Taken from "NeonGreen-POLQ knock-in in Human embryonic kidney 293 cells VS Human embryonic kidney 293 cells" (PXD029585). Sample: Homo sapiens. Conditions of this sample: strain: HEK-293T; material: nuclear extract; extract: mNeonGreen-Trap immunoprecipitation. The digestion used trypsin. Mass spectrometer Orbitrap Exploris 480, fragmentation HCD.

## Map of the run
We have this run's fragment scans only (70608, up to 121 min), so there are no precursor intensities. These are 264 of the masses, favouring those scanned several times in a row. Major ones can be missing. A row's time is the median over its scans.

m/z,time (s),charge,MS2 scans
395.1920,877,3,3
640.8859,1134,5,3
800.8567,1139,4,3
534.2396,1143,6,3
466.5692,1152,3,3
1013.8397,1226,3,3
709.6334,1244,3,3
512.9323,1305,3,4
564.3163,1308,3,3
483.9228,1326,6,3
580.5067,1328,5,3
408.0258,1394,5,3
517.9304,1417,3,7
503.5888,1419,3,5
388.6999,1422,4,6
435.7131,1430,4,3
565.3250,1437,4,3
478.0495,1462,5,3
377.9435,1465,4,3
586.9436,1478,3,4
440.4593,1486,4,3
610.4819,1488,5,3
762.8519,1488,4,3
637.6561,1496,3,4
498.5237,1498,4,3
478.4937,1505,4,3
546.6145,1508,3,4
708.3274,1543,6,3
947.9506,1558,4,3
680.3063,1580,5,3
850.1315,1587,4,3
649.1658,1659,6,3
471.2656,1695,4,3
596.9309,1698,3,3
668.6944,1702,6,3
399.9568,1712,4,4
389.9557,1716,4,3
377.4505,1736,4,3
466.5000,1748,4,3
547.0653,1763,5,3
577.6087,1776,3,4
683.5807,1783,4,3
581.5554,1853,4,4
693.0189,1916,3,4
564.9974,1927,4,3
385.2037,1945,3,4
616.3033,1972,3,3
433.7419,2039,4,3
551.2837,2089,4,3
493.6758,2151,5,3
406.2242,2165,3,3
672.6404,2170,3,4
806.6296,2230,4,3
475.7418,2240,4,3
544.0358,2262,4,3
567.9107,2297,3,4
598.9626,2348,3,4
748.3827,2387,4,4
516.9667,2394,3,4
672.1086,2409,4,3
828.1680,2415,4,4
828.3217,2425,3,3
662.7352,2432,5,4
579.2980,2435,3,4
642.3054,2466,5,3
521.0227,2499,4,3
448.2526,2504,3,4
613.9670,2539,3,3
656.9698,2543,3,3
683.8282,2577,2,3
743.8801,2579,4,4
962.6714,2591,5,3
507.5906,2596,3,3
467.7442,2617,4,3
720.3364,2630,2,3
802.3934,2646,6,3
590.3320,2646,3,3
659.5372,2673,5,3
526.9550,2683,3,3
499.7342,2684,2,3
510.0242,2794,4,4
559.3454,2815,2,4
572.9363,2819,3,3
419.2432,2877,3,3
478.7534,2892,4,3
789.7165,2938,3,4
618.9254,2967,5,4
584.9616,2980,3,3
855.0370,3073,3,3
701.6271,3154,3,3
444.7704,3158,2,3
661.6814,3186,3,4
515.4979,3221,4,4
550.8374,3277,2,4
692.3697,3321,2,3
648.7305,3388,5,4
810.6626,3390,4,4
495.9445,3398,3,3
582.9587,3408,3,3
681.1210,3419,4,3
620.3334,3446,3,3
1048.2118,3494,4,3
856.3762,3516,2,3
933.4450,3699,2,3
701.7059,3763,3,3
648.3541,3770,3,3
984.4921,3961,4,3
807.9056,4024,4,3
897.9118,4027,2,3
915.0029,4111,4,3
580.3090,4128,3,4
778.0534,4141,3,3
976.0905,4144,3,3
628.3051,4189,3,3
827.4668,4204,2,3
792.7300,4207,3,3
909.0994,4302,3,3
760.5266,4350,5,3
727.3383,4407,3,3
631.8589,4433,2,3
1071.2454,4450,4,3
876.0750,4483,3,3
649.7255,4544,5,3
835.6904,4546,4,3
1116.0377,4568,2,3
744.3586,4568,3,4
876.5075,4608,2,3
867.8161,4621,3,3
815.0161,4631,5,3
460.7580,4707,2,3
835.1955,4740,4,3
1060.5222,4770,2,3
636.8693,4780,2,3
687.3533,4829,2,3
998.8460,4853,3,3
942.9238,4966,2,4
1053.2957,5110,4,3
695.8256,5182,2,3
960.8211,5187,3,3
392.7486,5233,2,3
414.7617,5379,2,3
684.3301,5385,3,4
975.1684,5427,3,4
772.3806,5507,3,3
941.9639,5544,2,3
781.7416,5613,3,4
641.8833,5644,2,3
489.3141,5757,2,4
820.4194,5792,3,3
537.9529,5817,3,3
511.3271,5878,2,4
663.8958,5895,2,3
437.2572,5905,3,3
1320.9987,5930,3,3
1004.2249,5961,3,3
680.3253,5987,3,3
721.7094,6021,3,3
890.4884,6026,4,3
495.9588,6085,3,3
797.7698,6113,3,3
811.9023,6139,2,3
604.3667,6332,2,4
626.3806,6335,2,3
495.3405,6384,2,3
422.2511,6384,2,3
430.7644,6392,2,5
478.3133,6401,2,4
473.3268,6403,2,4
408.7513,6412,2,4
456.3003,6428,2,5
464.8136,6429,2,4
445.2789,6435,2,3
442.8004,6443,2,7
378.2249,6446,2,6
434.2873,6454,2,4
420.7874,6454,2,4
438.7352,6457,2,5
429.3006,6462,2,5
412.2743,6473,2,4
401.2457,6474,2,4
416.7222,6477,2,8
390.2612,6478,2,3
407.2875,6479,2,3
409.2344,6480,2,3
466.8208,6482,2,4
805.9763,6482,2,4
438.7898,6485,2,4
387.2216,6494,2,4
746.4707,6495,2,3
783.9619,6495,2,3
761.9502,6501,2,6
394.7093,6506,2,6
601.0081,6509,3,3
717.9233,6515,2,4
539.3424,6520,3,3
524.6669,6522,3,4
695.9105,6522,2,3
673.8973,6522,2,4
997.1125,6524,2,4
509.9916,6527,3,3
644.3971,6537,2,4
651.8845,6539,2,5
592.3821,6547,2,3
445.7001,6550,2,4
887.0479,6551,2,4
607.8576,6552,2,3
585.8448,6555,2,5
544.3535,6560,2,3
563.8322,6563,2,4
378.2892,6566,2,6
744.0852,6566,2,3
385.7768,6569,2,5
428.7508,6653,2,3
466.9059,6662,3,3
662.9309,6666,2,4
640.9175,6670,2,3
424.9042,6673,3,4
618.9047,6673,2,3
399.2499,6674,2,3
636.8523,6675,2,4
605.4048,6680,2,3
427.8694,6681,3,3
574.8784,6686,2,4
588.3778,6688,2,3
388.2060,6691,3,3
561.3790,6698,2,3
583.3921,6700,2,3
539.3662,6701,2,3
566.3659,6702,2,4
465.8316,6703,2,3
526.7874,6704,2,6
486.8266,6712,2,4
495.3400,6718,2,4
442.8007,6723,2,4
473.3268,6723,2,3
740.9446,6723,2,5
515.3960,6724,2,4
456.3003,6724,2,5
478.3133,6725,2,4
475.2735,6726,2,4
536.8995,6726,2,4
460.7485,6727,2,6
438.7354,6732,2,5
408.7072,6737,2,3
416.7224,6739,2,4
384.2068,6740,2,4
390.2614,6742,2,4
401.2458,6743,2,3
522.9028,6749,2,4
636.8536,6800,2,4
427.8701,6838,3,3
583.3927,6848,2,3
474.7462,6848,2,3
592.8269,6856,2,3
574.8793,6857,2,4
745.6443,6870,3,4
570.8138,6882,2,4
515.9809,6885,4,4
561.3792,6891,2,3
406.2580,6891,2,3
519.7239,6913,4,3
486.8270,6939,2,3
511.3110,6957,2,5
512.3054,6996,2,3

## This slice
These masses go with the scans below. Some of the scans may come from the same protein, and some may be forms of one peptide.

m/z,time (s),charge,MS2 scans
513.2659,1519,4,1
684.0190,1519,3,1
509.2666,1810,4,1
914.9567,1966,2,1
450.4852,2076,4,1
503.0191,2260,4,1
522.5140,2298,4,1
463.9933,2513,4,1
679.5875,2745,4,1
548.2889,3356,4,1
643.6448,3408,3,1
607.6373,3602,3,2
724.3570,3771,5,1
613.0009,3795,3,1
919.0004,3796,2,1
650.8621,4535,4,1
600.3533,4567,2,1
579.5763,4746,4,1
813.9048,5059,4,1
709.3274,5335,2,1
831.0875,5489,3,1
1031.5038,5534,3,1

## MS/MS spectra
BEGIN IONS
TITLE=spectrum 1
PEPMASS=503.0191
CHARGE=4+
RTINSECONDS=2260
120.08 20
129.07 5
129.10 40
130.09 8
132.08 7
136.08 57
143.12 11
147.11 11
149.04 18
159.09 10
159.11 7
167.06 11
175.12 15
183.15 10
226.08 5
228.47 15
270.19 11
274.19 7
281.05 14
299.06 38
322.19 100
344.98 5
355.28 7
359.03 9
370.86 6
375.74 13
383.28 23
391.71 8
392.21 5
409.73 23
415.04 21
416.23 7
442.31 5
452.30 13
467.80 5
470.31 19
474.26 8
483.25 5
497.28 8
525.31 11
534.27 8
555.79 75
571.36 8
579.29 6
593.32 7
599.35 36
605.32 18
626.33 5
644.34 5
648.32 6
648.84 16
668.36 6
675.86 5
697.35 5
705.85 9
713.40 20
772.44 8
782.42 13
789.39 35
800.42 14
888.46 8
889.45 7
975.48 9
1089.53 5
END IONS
Peaks accounted for:
* 120.08 = imm(F)
* 136.08 = imm(Y)
* 175.12 = y1
* 270.19 = b2
* 322.19 = y2
* 355.28 = a3
* 370.86 = y8^3+
* 383.28 = b3
* 391.71 = b7-H2O^2+
* 409.73 = y6^2+
* 442.31 = a4
* 452.30 = b4-H2O
* 470.31 = b4
* 474.26 = y7^2+
* 497.28 = internal KRPD
* 534.27 = y4
* 555.79 = y8^2+
* 571.36 = a5
* 599.35 = b5
* 605.32 = y9^2+
* 648.84 = y10^2+
* 697.35 = y11-NH3^2+
* 705.85 = y11^2+
* 713.40 = b6
* 782.42 = b7-H2O
* 800.42 = b7
Peptide: RLISENSVYEKRPDFR
Confidence: secure, 99%
Source protein: Chromatin assembly factor 1 subunit A (CHAF1A, Q13111)

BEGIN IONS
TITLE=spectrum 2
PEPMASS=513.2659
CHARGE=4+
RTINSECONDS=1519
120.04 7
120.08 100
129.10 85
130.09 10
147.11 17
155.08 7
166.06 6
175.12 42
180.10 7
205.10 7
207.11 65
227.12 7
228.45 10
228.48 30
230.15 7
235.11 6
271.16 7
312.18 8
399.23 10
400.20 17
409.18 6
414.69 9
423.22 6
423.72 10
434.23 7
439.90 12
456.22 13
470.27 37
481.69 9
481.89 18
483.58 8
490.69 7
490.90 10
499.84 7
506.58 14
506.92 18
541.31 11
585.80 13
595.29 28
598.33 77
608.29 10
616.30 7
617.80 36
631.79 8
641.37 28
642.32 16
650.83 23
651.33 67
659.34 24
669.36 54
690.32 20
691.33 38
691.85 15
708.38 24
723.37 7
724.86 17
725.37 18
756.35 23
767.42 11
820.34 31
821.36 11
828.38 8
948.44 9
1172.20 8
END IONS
Peaks accounted for:
* 120.08 = imm(F)
* 129.10 = y1-H2O
* 130.09 = y1-NH3
* 147.11 = y1
* 230.15 = y2-CH4SO
* 271.16 = b5^2+
* 399.23 = b3
* 470.27 = b4
* 541.31 = b5
* 598.33 = b6
* 617.80 = y11^2+
* 641.37 = a7
* 659.34 = y12-CH4SO^2+
* 669.36 = b7
* 691.33 = y12^2+
* 820.34 = y7
* 948.44 = y8
Peptide: RELAAGAFGTKKPNADEM[+15.9949]K
Confidence: secure, 99%
Source protein: Helicase-like transcription factor (HLTF, Q14527)

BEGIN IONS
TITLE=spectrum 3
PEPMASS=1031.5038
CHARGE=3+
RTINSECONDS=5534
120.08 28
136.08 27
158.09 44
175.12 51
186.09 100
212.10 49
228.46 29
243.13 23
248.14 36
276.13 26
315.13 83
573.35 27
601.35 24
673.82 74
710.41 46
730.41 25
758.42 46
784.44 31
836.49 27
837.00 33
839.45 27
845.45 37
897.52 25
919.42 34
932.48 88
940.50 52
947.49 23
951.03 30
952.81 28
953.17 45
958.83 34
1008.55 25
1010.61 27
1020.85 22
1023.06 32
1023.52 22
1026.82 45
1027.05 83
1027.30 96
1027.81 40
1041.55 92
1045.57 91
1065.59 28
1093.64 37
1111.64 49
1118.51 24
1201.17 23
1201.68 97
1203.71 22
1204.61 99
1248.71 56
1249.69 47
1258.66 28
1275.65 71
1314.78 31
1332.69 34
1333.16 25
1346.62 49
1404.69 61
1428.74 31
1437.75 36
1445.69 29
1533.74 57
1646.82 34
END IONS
Peaks accounted for: -
Peptide: no confident match

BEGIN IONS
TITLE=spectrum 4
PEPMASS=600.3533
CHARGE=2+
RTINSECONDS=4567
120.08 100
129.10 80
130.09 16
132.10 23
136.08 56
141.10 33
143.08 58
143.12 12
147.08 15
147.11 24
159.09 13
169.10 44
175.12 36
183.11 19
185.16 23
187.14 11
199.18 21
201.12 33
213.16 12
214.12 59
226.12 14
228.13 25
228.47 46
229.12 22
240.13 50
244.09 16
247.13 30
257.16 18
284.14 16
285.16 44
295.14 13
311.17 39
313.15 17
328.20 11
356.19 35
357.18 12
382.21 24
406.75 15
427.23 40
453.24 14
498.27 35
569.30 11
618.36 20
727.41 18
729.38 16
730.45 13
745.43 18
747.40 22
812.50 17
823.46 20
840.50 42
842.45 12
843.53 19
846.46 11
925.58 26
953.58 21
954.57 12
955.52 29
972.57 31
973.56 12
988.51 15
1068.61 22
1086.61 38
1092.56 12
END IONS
Peaks accounted for:
* 132.10 = y1
* 228.13 = b2
* 229.12 = y2-H2O
* 247.13 = y2
* 357.18 = b3
* 727.41 = b6
* 730.45 = y6
* 812.50 = a7
* 823.46 = b7-NH3
* 840.50 = b7
* 843.53 = y7
* 925.58 = a8
* 953.58 = b8
* 954.57 = y8-H2O
* 972.57 = y8
* 1068.61 = b9
* 1086.61 = y9
Peptide: INEIRTLIDL
Confidence: secure, 99%
Source protein: Helicase-like transcription factor (HLTF, Q14527)

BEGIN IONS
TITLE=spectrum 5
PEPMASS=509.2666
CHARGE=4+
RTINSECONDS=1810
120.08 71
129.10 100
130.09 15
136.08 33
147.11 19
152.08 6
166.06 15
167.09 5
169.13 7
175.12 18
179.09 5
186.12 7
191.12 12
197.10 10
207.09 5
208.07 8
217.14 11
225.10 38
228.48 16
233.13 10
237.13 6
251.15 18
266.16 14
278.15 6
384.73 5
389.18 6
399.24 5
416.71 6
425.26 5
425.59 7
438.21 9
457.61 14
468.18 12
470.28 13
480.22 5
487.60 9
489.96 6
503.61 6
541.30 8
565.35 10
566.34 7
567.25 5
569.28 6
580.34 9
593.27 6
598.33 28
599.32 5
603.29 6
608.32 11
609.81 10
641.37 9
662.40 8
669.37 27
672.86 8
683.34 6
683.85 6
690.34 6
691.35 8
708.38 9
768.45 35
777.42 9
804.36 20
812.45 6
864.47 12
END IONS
Relative to scan 2, the neutral mass is about 16.00 Da lighter. Shared peaks include scan 2's b3, b4, b5, b6, b7 and y1. Moved by the same mass, divided by the ion's charge: scan 2's y7 to 804.36, y11^2+ to 609.81, y12^2+ to 683.34.
Peaks accounted for:
* 120.08 = imm(F)
* 129.10 = y1-H2O
* 130.09 = y1-NH3
* 147.11 = y1
* 191.12 = b3-H2O^2+
* 278.15 = y2
* 389.18 = y3-H2O
* 399.24 = b3
* 470.28 = b4
* 541.30 = b5
* 593.27 = y5
* 598.33 = b6
* 609.81 = y11^2+
* 641.37 = a7
* 669.37 = b7
* 683.34 = y12^2+
* 683.85 = y12^2+ 13C
* 804.36 = y7
Peptide: RELAAGAFGTKKPNADEMK
Confidence: secure, 99%
Source protein: Helicase-like transcription factor (HLTF, Q14527)

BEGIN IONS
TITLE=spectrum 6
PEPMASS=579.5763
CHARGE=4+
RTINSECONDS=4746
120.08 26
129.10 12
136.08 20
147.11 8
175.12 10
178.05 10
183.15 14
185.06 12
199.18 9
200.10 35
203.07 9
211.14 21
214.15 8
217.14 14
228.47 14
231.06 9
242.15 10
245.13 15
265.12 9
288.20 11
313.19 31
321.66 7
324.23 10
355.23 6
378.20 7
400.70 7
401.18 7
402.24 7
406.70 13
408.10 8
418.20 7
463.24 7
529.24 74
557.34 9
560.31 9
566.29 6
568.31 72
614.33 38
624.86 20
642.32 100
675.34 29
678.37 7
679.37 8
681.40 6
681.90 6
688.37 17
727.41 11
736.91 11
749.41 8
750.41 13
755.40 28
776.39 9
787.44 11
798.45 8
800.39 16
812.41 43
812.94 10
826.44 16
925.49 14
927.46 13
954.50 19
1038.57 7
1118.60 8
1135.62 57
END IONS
Peaks accounted for:
* 129.10 = y1-H2O
* 147.11 = y1
* 183.15 = internal LP-CO
* 200.10 = internal AQ
* 211.14 = internal LP
* 214.15 = internal QI-CO
* 242.15 = internal QI
* 265.12 = b4^2+
* 313.19 = internal LAQ
* 321.66 = b5^2+
* 324.23 = internal LLP
* 355.23 = internal QIL
* 378.20 = b6^2+
* 401.18 = b3
* 406.70 = y8^2+
* 463.24 = y9^2+
* 529.24 = b4
* 568.31 = y11^2+
* 614.33 = a5
* 624.86 = y12^2+
* 642.32 = b5
* 675.34 = y7
* 681.40 = y13^2+
* 681.90 = y13^2+ 13C
* 727.41 = a6
* 736.91 = y14-NH3^2+
* 755.40 = b6
* 798.45 = a7
* 812.41 = y8
* 826.44 = b7
* 925.49 = y9
* 954.50 = b8
* 1038.57 = y10
* 1118.60 = y11-NH3
* 1135.62 = y11
Peptide: RDEQILAQLLPLLHGNVNGSK
Confidence: secure, 99%
Source protein: Chromatin assembly factor 1 subunit A (CHAF1A, Q13111)

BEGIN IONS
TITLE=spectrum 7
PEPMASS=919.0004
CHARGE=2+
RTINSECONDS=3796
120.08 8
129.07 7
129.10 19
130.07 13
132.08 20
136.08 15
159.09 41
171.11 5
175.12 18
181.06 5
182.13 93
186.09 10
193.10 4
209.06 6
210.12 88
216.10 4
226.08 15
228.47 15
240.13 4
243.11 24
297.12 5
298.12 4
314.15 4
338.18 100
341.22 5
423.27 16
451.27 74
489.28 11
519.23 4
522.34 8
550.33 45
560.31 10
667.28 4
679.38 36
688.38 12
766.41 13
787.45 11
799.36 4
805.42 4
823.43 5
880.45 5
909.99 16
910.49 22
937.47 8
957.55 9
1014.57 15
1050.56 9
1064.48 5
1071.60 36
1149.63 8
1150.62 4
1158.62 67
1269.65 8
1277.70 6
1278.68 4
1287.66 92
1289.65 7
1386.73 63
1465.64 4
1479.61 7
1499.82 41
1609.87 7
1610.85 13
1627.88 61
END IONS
Peaks accounted for:
* 136.08 = imm(Y)
* 175.12 = y1
* 338.18 = y2
* 550.33 = b5-H2O
* 688.38 = y5
* 787.45 = y6
* 823.43 = b15-NH3^2+
* 909.99 = parent-H2O^2+
* 910.49 = parent-NH3^2+
* 1050.56 = b10
* 1149.63 = b11
* 1269.65 = y11
* 1499.82 = b14
* 1610.85 = y14
Peptide: LIPMLNPDGVVRGHYR
Confidence: probable, 90%
Source protein: Cytosolic carboxypeptidase-like protein 5 (AGBL5, Q8NDL9)

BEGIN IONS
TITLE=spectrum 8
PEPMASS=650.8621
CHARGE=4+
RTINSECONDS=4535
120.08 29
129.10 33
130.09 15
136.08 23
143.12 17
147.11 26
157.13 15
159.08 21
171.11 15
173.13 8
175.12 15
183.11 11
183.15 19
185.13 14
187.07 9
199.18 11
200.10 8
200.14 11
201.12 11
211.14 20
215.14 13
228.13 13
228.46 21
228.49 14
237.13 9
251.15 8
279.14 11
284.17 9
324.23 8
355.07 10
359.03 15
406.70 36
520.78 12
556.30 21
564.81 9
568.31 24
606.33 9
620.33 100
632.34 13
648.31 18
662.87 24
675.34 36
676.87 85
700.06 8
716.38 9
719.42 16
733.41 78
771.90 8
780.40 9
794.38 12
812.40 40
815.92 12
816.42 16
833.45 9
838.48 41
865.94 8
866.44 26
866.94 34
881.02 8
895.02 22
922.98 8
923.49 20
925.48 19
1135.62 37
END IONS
Relative to scan 6, the neutral mass is about 285.14 Da heavier. Recurring here: scan 6's y1, y7, y8, y8^2+, y9, y11 and y11^2+. Moved by the same mass, divided by the ion's charge: scan 6's b6^2+ to 520.78 (b8^2+ here).
Peaks accounted for:
* 129.10 = y1-H2O
* 130.09 = y1-NH3
* 147.11 = y1
* 157.13 = internal LA-CO
* 183.15 = internal LP-CO
* 185.13 = internal LA
* 200.10 = internal AQ
* 211.14 = internal LP
* 251.15 = internal LH
* 279.14 = b4^2+
* 324.23 = internal LLP
* 406.70 = y8^2+
* 520.78 = b8^2+
* 556.30 = b9^2+
* 568.31 = y11^2+
* 620.33 = b10^2+
* 675.34 = y7
* 676.87 = b11^2+
* 733.41 = b12^2+
* 812.40 = y8
* 838.48 = b14^2+
* 895.02 = b15^2+
* 925.48 = y9
* 1135.62 = y11
Peptide: ERRDEQILAQLLPLLHGNVNGSK
Confidence: probable, 90%
Source protein: Chromatin assembly factor 1 subunit A (CHAF1A, Q13111)

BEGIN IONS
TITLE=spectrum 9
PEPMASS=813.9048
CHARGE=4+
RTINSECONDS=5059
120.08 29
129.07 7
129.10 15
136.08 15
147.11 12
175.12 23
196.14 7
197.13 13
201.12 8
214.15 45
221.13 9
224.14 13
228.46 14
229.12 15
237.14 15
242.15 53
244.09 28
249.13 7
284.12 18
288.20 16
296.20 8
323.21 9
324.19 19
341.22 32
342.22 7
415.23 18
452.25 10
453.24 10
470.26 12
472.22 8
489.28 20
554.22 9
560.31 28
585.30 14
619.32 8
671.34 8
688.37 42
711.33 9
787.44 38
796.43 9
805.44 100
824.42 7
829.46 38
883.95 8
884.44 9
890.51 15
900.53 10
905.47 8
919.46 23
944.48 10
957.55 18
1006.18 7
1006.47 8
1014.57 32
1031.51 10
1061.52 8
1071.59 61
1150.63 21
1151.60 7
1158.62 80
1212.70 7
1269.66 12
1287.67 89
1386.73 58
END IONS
Peaks accounted for:
* 129.10 = y1-H2O
* 147.11 = y1
* 415.23 = y7^2+
* 619.32 = y5
* 829.46 = y7
* 883.95 = b16^2+
* 919.46 = b17^2+
* 944.48 = y8
* 1031.51 = y9
Peptide: MAQDLKDIIEHLNTSGAPADTSDPLQQICK
Confidence: uncertain, 60%
Source protein: Nuclear pore glycoprotein p62 (NUP62, P37198), if the peptide is right

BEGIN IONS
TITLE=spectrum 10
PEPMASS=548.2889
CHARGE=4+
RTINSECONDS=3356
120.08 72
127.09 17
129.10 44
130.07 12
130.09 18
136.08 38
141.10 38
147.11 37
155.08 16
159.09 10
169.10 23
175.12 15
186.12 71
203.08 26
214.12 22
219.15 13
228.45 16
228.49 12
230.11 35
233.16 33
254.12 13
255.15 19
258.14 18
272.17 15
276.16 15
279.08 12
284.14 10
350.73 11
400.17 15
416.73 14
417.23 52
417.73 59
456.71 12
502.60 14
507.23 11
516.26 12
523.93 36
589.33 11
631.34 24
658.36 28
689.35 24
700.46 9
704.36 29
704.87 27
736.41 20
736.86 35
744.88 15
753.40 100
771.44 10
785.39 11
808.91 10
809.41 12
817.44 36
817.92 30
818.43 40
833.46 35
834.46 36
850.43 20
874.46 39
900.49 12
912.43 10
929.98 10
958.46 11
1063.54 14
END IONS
Peaks accounted for:
* 120.08 = imm(F)
* 129.10 = y1-H2O
* 130.09 = y1-NH3
* 147.11 = y1
* 186.12 = a2
* 214.12 = b2
* 350.73 = y6^2+
* 502.60 = y13^3+
* 631.34 = y11^2+
* 700.46 = y6
* 704.87 = y12^2+
* 744.88 = y13-NH3^2+
* 753.40 = y13^2+
* 808.91 = y14-H2O^2+
* 809.41 = y14-NH3^2+
* 817.92 = y14^2+
* 818.43 = y14^2+ 13C
* 874.46 = y15^2+
* 929.98 = y16-NH3^2+
Peptide: NVTQIEPFCLETDRRGALK
Confidence: probable, 90%
Source protein: Targeting protein for Xklp2 (TPX2, Q9ULW0)
Probably co-isolated: APGSAGHYELPWVEK, charge 3, m/z 547.61; its peaks: b2 169.10, y2 276.16, y5 658.36, y6 771.44, y7 900.49, y8 1063.54

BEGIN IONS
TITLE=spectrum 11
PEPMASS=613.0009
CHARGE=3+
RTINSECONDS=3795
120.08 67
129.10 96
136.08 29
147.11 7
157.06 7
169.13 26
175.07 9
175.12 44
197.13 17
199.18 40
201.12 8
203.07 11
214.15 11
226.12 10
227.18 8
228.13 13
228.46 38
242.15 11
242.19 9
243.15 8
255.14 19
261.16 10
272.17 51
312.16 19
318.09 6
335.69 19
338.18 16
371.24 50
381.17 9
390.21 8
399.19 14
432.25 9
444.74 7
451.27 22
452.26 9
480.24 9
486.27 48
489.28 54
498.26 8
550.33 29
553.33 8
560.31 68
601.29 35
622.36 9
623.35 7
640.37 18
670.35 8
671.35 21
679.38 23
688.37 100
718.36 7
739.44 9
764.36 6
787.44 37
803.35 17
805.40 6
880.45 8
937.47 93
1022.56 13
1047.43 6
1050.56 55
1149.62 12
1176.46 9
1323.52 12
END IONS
Same neutral mass as scan 7, in a different charge state and at about the same time. Recurring here: that scan's b10, b11, y1, y2, y5 and y6.
Peaks accounted for:
* 136.08 = imm(Y)
* 175.12 = y1
* 199.18 = a2
* 227.18 = b2
* 338.18 = y2
* 550.33 = b5-H2O
* 671.35 = y5-NH3
* 688.37 = y5
* 787.44 = y6
* 1050.56 = b10
* 1149.62 = b11
Peptide: LIPMLNPDGVVRGHYR
Confidence: probable, 90%
Source protein: Cytosolic carboxypeptidase-like protein 5 (AGBL5, Q8NDL9)
Probably co-isolated: KLPVDSVFNKFEDEDSDDVPR, charge 4, m/z 613.55; its peaks: b2 242.19, y2 272.17, y3 371.24, y4 486.27, b5 553.33, y5 601.29, b6 640.37, y7 803.35, y9 1047.43, y10 1176.46

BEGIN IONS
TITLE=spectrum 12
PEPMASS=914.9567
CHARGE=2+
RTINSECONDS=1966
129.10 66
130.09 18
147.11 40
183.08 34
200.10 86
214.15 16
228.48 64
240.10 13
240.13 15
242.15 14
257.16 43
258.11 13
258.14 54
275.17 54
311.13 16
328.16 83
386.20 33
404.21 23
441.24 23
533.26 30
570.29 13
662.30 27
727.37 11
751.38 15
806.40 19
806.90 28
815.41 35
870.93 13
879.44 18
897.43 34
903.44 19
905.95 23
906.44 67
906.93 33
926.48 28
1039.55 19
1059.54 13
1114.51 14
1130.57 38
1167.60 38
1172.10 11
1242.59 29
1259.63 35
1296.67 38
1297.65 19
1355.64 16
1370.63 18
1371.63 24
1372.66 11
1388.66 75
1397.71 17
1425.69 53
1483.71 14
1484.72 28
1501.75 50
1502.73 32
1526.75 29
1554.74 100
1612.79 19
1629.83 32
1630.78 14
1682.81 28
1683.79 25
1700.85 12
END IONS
Peaks accounted for:
* 129.10 = y1-H2O
* 130.09 = y1-NH3
* 147.11 = y1
* 183.08 = b2-NH3
* 200.10 = b2
* 214.15 = internal QL-CO
* 240.10 = internal QE-H2O
* 242.15 = internal QL
* 257.16 = y2-H2O
* 258.11 = internal QE
* 258.14 = y2-NH3
* 275.17 = y2
* 311.13 = b3-NH3
* 328.16 = b3
* 386.20 = y3-H2O
* 404.21 = y3
* 441.24 = b4
* 533.26 = y4
* 570.29 = b5
* 662.30 = y5
* 751.38 = y12^2+
* 806.40 = y13-H2O^2+
* 806.90 = y13-NH3^2+
* 815.41 = y13^2+
* 870.93 = y14-NH3^2+
* 879.44 = y14^2+
* 903.44 = y7
* 905.95 = parent-H2O^2+
* 906.44 = parent-NH3^2+
* 926.48 = b8
* 1039.55 = b9
* 1059.54 = y8
* 1130.57 = y9
* 1167.60 = b10
* 1242.59 = y10-NH3
* 1259.63 = y10
* 1296.67 = b11
* 1370.63 = y11-H2O
* 1371.63 = y11-NH3
* 1388.66 = y11
* 1397.71 = a12
* 1425.69 = b12
* 1484.72 = y12-NH3
* 1501.75 = y12
* 1526.75 = a13
* 1554.74 = b13
* 1612.79 = y13-NH3
* 1629.83 = y13
* 1682.81 = b14
Peptide: AQQLEEARLQEEEQK
Confidence: secure, 99%
Source protein: Targeting protein for Xklp2 (TPX2, Q9ULW0)

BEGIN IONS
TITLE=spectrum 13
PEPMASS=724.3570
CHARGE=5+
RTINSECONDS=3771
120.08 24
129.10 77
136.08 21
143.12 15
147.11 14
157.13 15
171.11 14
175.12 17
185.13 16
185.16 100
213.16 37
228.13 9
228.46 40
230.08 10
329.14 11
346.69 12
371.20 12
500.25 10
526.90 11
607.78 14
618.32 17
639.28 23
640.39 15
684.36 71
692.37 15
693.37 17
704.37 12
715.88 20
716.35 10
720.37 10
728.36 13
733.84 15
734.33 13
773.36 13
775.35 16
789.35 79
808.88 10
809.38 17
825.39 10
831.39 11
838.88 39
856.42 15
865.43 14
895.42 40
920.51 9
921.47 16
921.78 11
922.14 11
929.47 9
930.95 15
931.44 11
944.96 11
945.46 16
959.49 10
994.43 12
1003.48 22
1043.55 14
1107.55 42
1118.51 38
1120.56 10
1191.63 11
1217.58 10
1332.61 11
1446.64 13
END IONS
Peaks accounted for:
* 120.08 = imm(F)
* 129.10 = y1-H2O
* 147.11 = y1
* 185.16 = a2
* 213.16 = b2
* 329.14 = internal VND
* 371.20 = y3
* 500.25 = y4
* 728.36 = y6
* 773.36 = y13^2+
* 808.88 = y14^2+
* 809.38 = y14^2+ 13C
* 831.39 = b16^2+
* 856.42 = y7
* 865.43 = y15^2+
* 895.42 = b17^2+
* 944.96 = b18^2+
* 1003.48 = y8
* 1118.51 = y9
* 1217.58 = y10
* 1332.61 = y11
* 1446.64 = y12
Peptide: VIPDSDAHRAGLQEGDQVLAVNDVDFQDIEHSK
Confidence: secure, 99%
Source protein: PDZ domain-containing protein 11 (PDZD11, Q5EBL8)

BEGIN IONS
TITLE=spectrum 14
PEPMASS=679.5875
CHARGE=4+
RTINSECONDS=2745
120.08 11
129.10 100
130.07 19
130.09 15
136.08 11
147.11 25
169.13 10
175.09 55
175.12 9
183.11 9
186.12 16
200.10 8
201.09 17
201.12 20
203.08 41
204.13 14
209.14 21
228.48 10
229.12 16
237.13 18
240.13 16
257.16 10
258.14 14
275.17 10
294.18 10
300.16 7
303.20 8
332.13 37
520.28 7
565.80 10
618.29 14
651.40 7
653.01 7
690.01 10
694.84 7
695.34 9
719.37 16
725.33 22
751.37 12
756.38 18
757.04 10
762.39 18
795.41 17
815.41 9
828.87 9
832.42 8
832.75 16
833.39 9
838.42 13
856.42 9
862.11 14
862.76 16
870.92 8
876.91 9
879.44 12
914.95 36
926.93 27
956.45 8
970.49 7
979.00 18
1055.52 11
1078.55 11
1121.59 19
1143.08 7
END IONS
Compared with scan 12, the neutral mass is about 886.42 Da heavier. Shared peaks include scan 12's y1, y2, y12^2+, y13^2+ and y14^2+.
Peaks accounted for:
* 129.10 = y1-H2O
* 130.09 = y1-NH3
* 147.11 = y1
* 175.09 = a2
* 200.10 = internal AQ
* 201.09 = internal AE
* 201.12 = internal EV-CO
* 203.08 = b2
* 229.12 = internal EV
* 257.16 = y2-H2O
* 258.14 = y2-NH3
* 275.17 = y2
* 300.16 = internal AEV
* 332.13 = b3
* 565.80 = y9^2+
* 653.01 = y16^3+
* 694.84 = y11^2+
* 695.34 = y11^2+ 13C
* 719.37 = y18^3+
* 751.37 = y12^2+
* 762.39 = y19^3+
* 795.41 = y20^3+
* 815.41 = y13^2+
* 838.42 = y21^3+
* 862.11 = y22^3+
* 870.92 = y14-NH3^2+
* 879.44 = y14^2+
* 914.95 = y15^2+
* 970.49 = y16-NH3^2+
* 979.00 = y16^2+
* 1078.55 = y18^2+
* 1143.08 = y19^2+
Peptide: MAEVEAQKAQQLEEARLQEEEQK
Confidence: secure, 99%
Source protein: Targeting protein for Xklp2 (TPX2, Q9ULW0)
Probably co-isolated: HVDYVVDQVVGK, charge 2, m/z 679.36; its peaks: y2 204.13, b2 237.13, y3 303.20, b8 956.45, b9 1055.52, y10 1121.59

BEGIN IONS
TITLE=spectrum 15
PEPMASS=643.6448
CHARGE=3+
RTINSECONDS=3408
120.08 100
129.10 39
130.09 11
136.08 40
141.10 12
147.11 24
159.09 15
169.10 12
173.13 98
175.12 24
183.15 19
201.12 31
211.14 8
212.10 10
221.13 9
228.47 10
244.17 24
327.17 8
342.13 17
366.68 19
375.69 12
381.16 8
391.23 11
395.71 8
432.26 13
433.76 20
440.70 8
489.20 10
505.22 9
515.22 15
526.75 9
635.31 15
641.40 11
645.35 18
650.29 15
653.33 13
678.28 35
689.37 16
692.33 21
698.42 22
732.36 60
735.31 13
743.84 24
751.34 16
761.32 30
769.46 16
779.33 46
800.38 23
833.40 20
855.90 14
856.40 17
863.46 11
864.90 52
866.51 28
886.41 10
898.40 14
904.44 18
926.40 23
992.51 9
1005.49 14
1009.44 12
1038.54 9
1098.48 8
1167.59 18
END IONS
Peaks accounted for:
* 120.08 = imm(F)
* 173.13 = a2
* 175.12 = y1
* 201.12 = b2
* 395.71 = y6^2+
* 432.26 = y3
* 692.33 = y11^2+
* 743.84 = y12^2+
* 800.38 = y13^2+
* 855.90 = y14-H2O^2+
* 856.40 = y14-NH3^2+
* 864.90 = y14^2+
Peptide: TVEICPFSFDSRDKER
Confidence: probable, 90%
Source protein: Targeting protein for Xklp2 (TPX2, Q9ULW0)
Probably co-isolated: REDGGYTFTATPEDFPK, charge 3, m/z 644.30; its peaks: y1 147.11, y2 244.17, y3 391.23, b5 515.22, b6 678.28, y6 732.36, b7 779.33, y7 833.40, y8 904.44, b8 926.40, y9 1005.49, b10 1098.48

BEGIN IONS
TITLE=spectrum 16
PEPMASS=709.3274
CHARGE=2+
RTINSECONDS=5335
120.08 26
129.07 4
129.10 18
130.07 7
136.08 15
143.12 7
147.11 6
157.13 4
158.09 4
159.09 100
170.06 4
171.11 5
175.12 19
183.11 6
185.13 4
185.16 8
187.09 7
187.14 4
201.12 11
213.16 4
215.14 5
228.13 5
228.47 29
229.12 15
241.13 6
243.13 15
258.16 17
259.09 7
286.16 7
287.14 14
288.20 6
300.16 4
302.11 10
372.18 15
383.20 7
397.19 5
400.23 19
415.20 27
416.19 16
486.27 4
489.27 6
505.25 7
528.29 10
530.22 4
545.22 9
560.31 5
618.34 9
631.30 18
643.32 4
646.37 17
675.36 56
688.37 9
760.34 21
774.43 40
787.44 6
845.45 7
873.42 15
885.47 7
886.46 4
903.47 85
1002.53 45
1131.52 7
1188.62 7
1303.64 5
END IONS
Peaks accounted for:
* 158.09 = y1-NH3
* 175.12 = y1
* 287.14 = b2
* 383.20 = y4-NH3
* 400.23 = y4
* 416.19 = b3
* 528.29 = y6
* 545.22 = b4
* 631.30 = y7
* 760.34 = y8
* 873.42 = y9
* 1131.52 = y11
Peptide: [+42.0106]-MLEELECGAPGAR
Confidence: secure, 99%
Source protein: Chromatin assembly factor 1 subunit A (CHAF1A, Q13111)
Probably co-isolated: LDWVEVGLQVCR, charge 2, m/z 708.87; its peaks: b2 229.12, b3 415.20, y4 505.25, y5 618.34, y6 675.36, y7 774.43, y8 903.47, y10 1188.62, y11 1303.64

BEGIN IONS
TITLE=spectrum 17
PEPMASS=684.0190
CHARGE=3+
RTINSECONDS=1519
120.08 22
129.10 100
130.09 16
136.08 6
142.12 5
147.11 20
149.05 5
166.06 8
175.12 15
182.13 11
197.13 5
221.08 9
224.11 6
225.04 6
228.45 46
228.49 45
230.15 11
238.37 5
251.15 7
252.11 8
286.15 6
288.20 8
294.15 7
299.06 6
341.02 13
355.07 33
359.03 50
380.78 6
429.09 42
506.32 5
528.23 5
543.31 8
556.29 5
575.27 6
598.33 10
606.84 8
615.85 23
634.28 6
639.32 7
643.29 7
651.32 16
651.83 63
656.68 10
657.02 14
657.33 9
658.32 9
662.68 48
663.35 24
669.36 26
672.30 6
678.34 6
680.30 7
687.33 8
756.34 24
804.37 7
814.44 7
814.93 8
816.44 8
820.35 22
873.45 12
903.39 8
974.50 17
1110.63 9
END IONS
The same neutral mass as scan 2, in a different charge state and at about the same time. Recurring here: scan 2's b6, b7, y1 and y7.
Peaks accounted for:
* 120.08 = imm(F)
* 129.10 = y1-H2O
* 130.09 = y1-NH3
* 147.11 = y1
* 230.15 = y2-CH4SO
* 286.15 = b2
* 294.15 = y2
* 598.33 = b6
* 606.84 = b12-H2O^2+
* 615.85 = b12^2+
* 662.68 = parent-CH4SO^3+
* 669.36 = b7
* 678.34 = parent-NH3^3+
* 814.44 = b16^2+
* 814.93 = b16^2+ 13C
* 816.44 = b8
* 820.35 = y7
* 873.45 = b9
* 974.50 = b10
Peptide: RELAAGAFGTKKPNADEM[+15.9949]K
Confidence: secure, 99%
Source protein: Helicase-like transcription factor (HLTF, Q14527)

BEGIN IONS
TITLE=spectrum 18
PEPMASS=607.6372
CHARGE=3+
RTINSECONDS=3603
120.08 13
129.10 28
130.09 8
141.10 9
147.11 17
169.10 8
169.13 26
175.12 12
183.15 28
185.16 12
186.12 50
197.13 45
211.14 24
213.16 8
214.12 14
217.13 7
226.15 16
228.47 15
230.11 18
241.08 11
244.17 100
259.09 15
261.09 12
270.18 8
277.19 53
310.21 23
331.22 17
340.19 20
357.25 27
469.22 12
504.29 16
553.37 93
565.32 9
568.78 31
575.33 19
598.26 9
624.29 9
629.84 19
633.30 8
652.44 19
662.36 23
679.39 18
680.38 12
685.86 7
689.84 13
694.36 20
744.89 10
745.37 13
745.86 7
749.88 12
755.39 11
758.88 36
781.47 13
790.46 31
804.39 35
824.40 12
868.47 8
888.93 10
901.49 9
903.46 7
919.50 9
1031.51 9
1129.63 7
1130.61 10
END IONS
Compared with scan 10, this peptide measures about 369.24 Da lighter. The peaks in common include scan 10's b2. Shifted by that mass, divided by the ion's charge: that scan's y6 to 331.22 (y2 here), y13^2+ to 568.78 (y9^2+ here), y14^2+ to 633.30 (y10^2+ here), y15^2+ to 689.84 (y11^2+ here).
Peaks accounted for:
* 120.08 = imm(F)
* 175.12 = y1
* 186.12 = a2
* 214.12 = b2
* 331.22 = y2
* 568.78 = y9^2+
* 624.29 = y10-H2O^2+
* 633.30 = y10^2+
* 689.84 = y11^2+
* 804.39 = y13^2+
Peptide: NVTQIEPFCLETDRR
Confidence: probable, 90%
Source protein: Targeting protein for Xklp2 (TPX2, Q9ULW0)
Probably co-isolated: TRFVASKPLEEEEMEVPVLPK, charge 4, m/z 607.83; its peaks: y1 147.11, y2 244.17, y3 357.25, b4 504.29, y5 553.37, b5 575.33, y6 652.44, b6 662.36, b7 790.46, b10 1129.63

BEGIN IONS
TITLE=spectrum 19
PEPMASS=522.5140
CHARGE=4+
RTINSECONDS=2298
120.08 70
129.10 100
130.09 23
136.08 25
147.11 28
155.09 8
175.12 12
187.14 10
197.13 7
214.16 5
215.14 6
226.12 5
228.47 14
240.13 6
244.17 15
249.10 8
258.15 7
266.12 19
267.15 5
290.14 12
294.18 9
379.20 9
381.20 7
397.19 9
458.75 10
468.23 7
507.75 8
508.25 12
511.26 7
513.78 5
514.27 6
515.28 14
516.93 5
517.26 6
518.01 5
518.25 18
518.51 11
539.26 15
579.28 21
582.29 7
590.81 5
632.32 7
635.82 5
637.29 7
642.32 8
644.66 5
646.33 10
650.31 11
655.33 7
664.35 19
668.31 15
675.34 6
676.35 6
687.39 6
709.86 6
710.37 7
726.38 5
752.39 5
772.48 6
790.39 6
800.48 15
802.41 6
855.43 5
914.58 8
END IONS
Peaks accounted for:
* 120.08 = imm(F)
* 129.10 = y1-H2O
* 130.09 = y1-NH3
* 147.11 = y1
* 249.10 = b2-NH3
* 266.12 = b2
* 294.18 = y2
* 379.20 = b3
* 397.19 = y3
* 468.23 = y4
* 508.25 = b4
* 516.93 = b12^3+
* 517.26 = b12^3+ 13C
* 518.01 = parent-H2O^4+
* 518.25 = b8^2+
* 539.26 = y5
* 582.29 = b9^2+
* 637.29 = b5
* 646.33 = b10^2+
* 668.31 = y6
* 710.37 = b11^2+
* 790.39 = y13^2+
Peptide: HQLEEELRQQKEAACFK
Confidence: secure, 99%
Source protein: Targeting protein for Xklp2 (TPX2, Q9ULW0)

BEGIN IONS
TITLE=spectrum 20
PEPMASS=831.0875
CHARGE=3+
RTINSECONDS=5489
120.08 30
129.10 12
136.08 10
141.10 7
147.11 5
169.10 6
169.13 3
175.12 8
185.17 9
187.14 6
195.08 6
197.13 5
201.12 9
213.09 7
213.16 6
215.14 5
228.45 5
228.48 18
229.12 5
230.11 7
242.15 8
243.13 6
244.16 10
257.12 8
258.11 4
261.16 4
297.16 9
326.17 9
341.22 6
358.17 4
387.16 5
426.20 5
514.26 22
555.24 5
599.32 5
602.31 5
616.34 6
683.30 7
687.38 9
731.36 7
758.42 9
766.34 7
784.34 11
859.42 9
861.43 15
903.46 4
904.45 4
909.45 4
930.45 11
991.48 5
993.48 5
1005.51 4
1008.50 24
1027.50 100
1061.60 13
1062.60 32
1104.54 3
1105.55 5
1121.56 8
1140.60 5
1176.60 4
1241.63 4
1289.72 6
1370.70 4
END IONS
Peaks accounted for:
* 120.08 = imm(F)
* 129.10 = y1-H2O
* 141.10 = internal PA-CO
* 147.11 = y1
* 169.10 = internal PA
* 185.17 = a2
* 187.14 = internal TL-CO
* 197.13 = internal TL-H2O
* 213.16 = b2
* 215.14 = internal TL
* 230.11 = internal QT
* 242.15 = internal LQ
* 243.13 = internal LE
* 244.16 = y2
* 257.12 = internal QQ
* 258.11 = internal QE
* 261.16 = internal FL
* 297.16 = internal PAQ
* 341.22 = b3
* 426.20 = internal PAQE
* 514.26 = y9^2+
* 555.24 = internal PAQEE
* 599.32 = b5-NH3
* 602.31 = y5
* 616.34 = b5
* 683.30 = internal PAQEEQ
* 687.38 = b6
* 731.36 = y6
* 758.42 = b7
* 859.42 = y7
* 861.43 = b8
* 930.45 = y8
* 991.48 = b9-NH3
* 1008.50 = b9
* 1027.50 = y9
* 1104.54 = b10-NH3
* 1105.55 = b10-NH3 13C
* 1121.56 = b10
* 1140.60 = y10
* 1241.63 = y11
* 1370.70 = y12
Peptide: VLQQFAACFLETLPAQEEQTPK
Confidence: secure, 99%
Source protein: Chromatin assembly factor 1 subunit A (CHAF1A, Q13111)

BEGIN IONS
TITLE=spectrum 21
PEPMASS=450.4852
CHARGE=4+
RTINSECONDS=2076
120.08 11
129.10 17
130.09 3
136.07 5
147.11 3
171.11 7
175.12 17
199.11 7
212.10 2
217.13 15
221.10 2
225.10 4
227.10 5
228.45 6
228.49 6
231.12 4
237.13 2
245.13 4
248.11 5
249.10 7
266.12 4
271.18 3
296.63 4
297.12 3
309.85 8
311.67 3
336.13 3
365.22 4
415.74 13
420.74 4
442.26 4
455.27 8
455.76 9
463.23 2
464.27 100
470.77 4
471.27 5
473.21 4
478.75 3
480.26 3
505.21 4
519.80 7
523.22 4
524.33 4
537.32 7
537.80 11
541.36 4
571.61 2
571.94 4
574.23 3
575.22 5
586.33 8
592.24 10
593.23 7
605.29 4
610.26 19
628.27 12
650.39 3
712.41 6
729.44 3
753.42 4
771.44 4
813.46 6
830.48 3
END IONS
Peaks accounted for:
* 120.08 = imm(F)
* 171.11 = internal PT-CO
* 175.12 = y1
* 199.11 = internal PT
* 217.13 = internal PF-CO
* 225.10 = internal HS
* 245.13 = internal PF
* 248.11 = b2-H2O
* 249.10 = b2-NH3
* 266.12 = b2
* 271.18 = y4^2+
* 309.85 = y8^3+
* 336.13 = b3-NH3
* 365.22 = y6^2+
* 415.74 = y7^2+
* 455.27 = y8-H2O^2+
* 455.76 = y8-NH3^2+
* 464.27 = y8^2+
* 523.22 = b5-H2O
* 524.33 = y4-NH3
* 537.80 = y9^2+
* 541.36 = y4
* 586.33 = y10^2+
* 610.26 = b6-H2O
* 628.27 = b6
* 712.41 = y6-NH3
* 729.44 = y6
* 813.46 = y7-NH3
* 830.48 = y7
Peptide: QHSSTSPFPTSTPLRR
Confidence: secure, 99%
Source protein: Chromatin assembly factor 1 subunit A (CHAF1A, Q13111)

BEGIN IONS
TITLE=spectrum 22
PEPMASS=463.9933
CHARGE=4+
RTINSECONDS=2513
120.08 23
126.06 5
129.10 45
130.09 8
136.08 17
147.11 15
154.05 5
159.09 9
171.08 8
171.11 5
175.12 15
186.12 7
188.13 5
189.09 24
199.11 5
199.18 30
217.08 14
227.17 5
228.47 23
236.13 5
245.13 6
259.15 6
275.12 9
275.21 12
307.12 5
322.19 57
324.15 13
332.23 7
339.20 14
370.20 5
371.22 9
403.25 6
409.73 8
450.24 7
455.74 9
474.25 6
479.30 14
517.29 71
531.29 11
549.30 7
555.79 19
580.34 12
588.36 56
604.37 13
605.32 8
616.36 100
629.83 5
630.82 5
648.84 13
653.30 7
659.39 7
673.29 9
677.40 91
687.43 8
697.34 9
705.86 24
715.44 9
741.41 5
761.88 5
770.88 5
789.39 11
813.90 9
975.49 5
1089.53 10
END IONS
Compared with scan 1, this peptide measures about 156.10 Da lighter. Recurring here: scan 1's y1, y2, y6^2+, y8^2+, y9^2+, y10^2+ and y11^2+. Moved by the same mass: scan 1's b3 to 227.17 (b2 here).
Peaks accounted for:
* 120.08 = imm(F)
* 136.08 = imm(Y)
* 175.12 = y1
* 199.18 = a2
* 227.17 = b2
* 322.19 = y2
* 409.73 = y6^2+
* 555.79 = y8^2+
* 605.32 = y9^2+
* 648.84 = y10^2+
* 705.86 = y11^2+
* 813.90 = y13^2+
Peptide: LISENSVYEKRPDFR
Confidence: secure, 99%
Source protein: Chromatin assembly factor 1 subunit A (CHAF1A, Q13111)
Probably co-isolated: RFVNVVPTFGKK, charge 3, m/z 464.61; its peaks: y1 147.11, y2 275.21, y3 332.23, b3 403.25, y4 479.30, b4 517.29, y5 580.34, b5 616.36, y6 677.40

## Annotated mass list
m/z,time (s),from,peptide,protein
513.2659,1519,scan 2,RELAAGAFGTKKPNADEM[+15.9949]K,HLTF
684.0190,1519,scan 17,RELAAGAFGTKKPNADEM[+15.9949]K,HLTF
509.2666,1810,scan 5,RELAAGAFGTKKPNADEMK,HLTF
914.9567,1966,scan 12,AQQLEEARLQEEEQK,TPX2
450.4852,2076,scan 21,QHSSTSPFPTSTPLRR,CHAF1A
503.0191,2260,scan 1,RLISENSVYEKRPDFR,CHAF1A
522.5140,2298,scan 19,HQLEEELRQQKEAACFK,TPX2
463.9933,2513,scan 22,LISENSVYEKRPDFR,CHAF1A
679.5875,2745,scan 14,MAEVEAQKAQQLEEARLQEEEQK,TPX2
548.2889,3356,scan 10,NVTQIEPFCLETDRRGALK,TPX2
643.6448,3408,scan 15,TVEICPFSFDSRDKER,TPX2
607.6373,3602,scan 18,NVTQIEPFCLETDRR,TPX2
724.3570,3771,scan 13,VIPDSDAHRAGLQEGDQVLAVNDVDFQDIEHSK,PDZD11
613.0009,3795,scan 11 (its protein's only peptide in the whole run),LIPMLNPDGVVRGHYR,AGBL5 (rests on one peptide)
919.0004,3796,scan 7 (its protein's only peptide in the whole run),LIPMLNPDGVVRGHYR,AGBL5 (rests on one peptide)
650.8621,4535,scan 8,ERRDEQILAQLLPLLHGNVNGSK,CHAF1A
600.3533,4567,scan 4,INEIRTLIDL,HLTF
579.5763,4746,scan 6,RDEQILAQLLPLLHGNVNGSK,CHAF1A
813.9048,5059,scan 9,MAQDLKDIIEHLNTSGAPADTSDPLQQICK (uncertain),"NUP62, if the peptide is right"
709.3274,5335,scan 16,[+42.0106]-MLEELECGAPGAR,CHAF1A
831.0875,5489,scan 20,VLQQFAACFLETLPAQEEQTPK,CHAF1A
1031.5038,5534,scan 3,no label,-

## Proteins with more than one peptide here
- Scans 1, 6, 8, 16, 20, 21 and 22: 7 peptides of Chromatin assembly factor 1 subunit A (CHAF1A, Q13111). These scans cover residues 1-13, 305-320, 703-724, 729-751 and 800-815 of its 956 residues.
- Scans 2, 4, 5 and 17: 2 peptides of Helicase-like transcription factor (HLTF, Q14527). These scans cover residues 978-996 and 1000-1009 of its 1009 residues.
- Scans 10, 12, 14, 15, 18 and 19: 6 peptides of Targeting protein for Xklp2 (TPX2, Q9ULW0). These scans cover residues 532-547, 586-604, 610-626 and 678-700 of its 747 residues.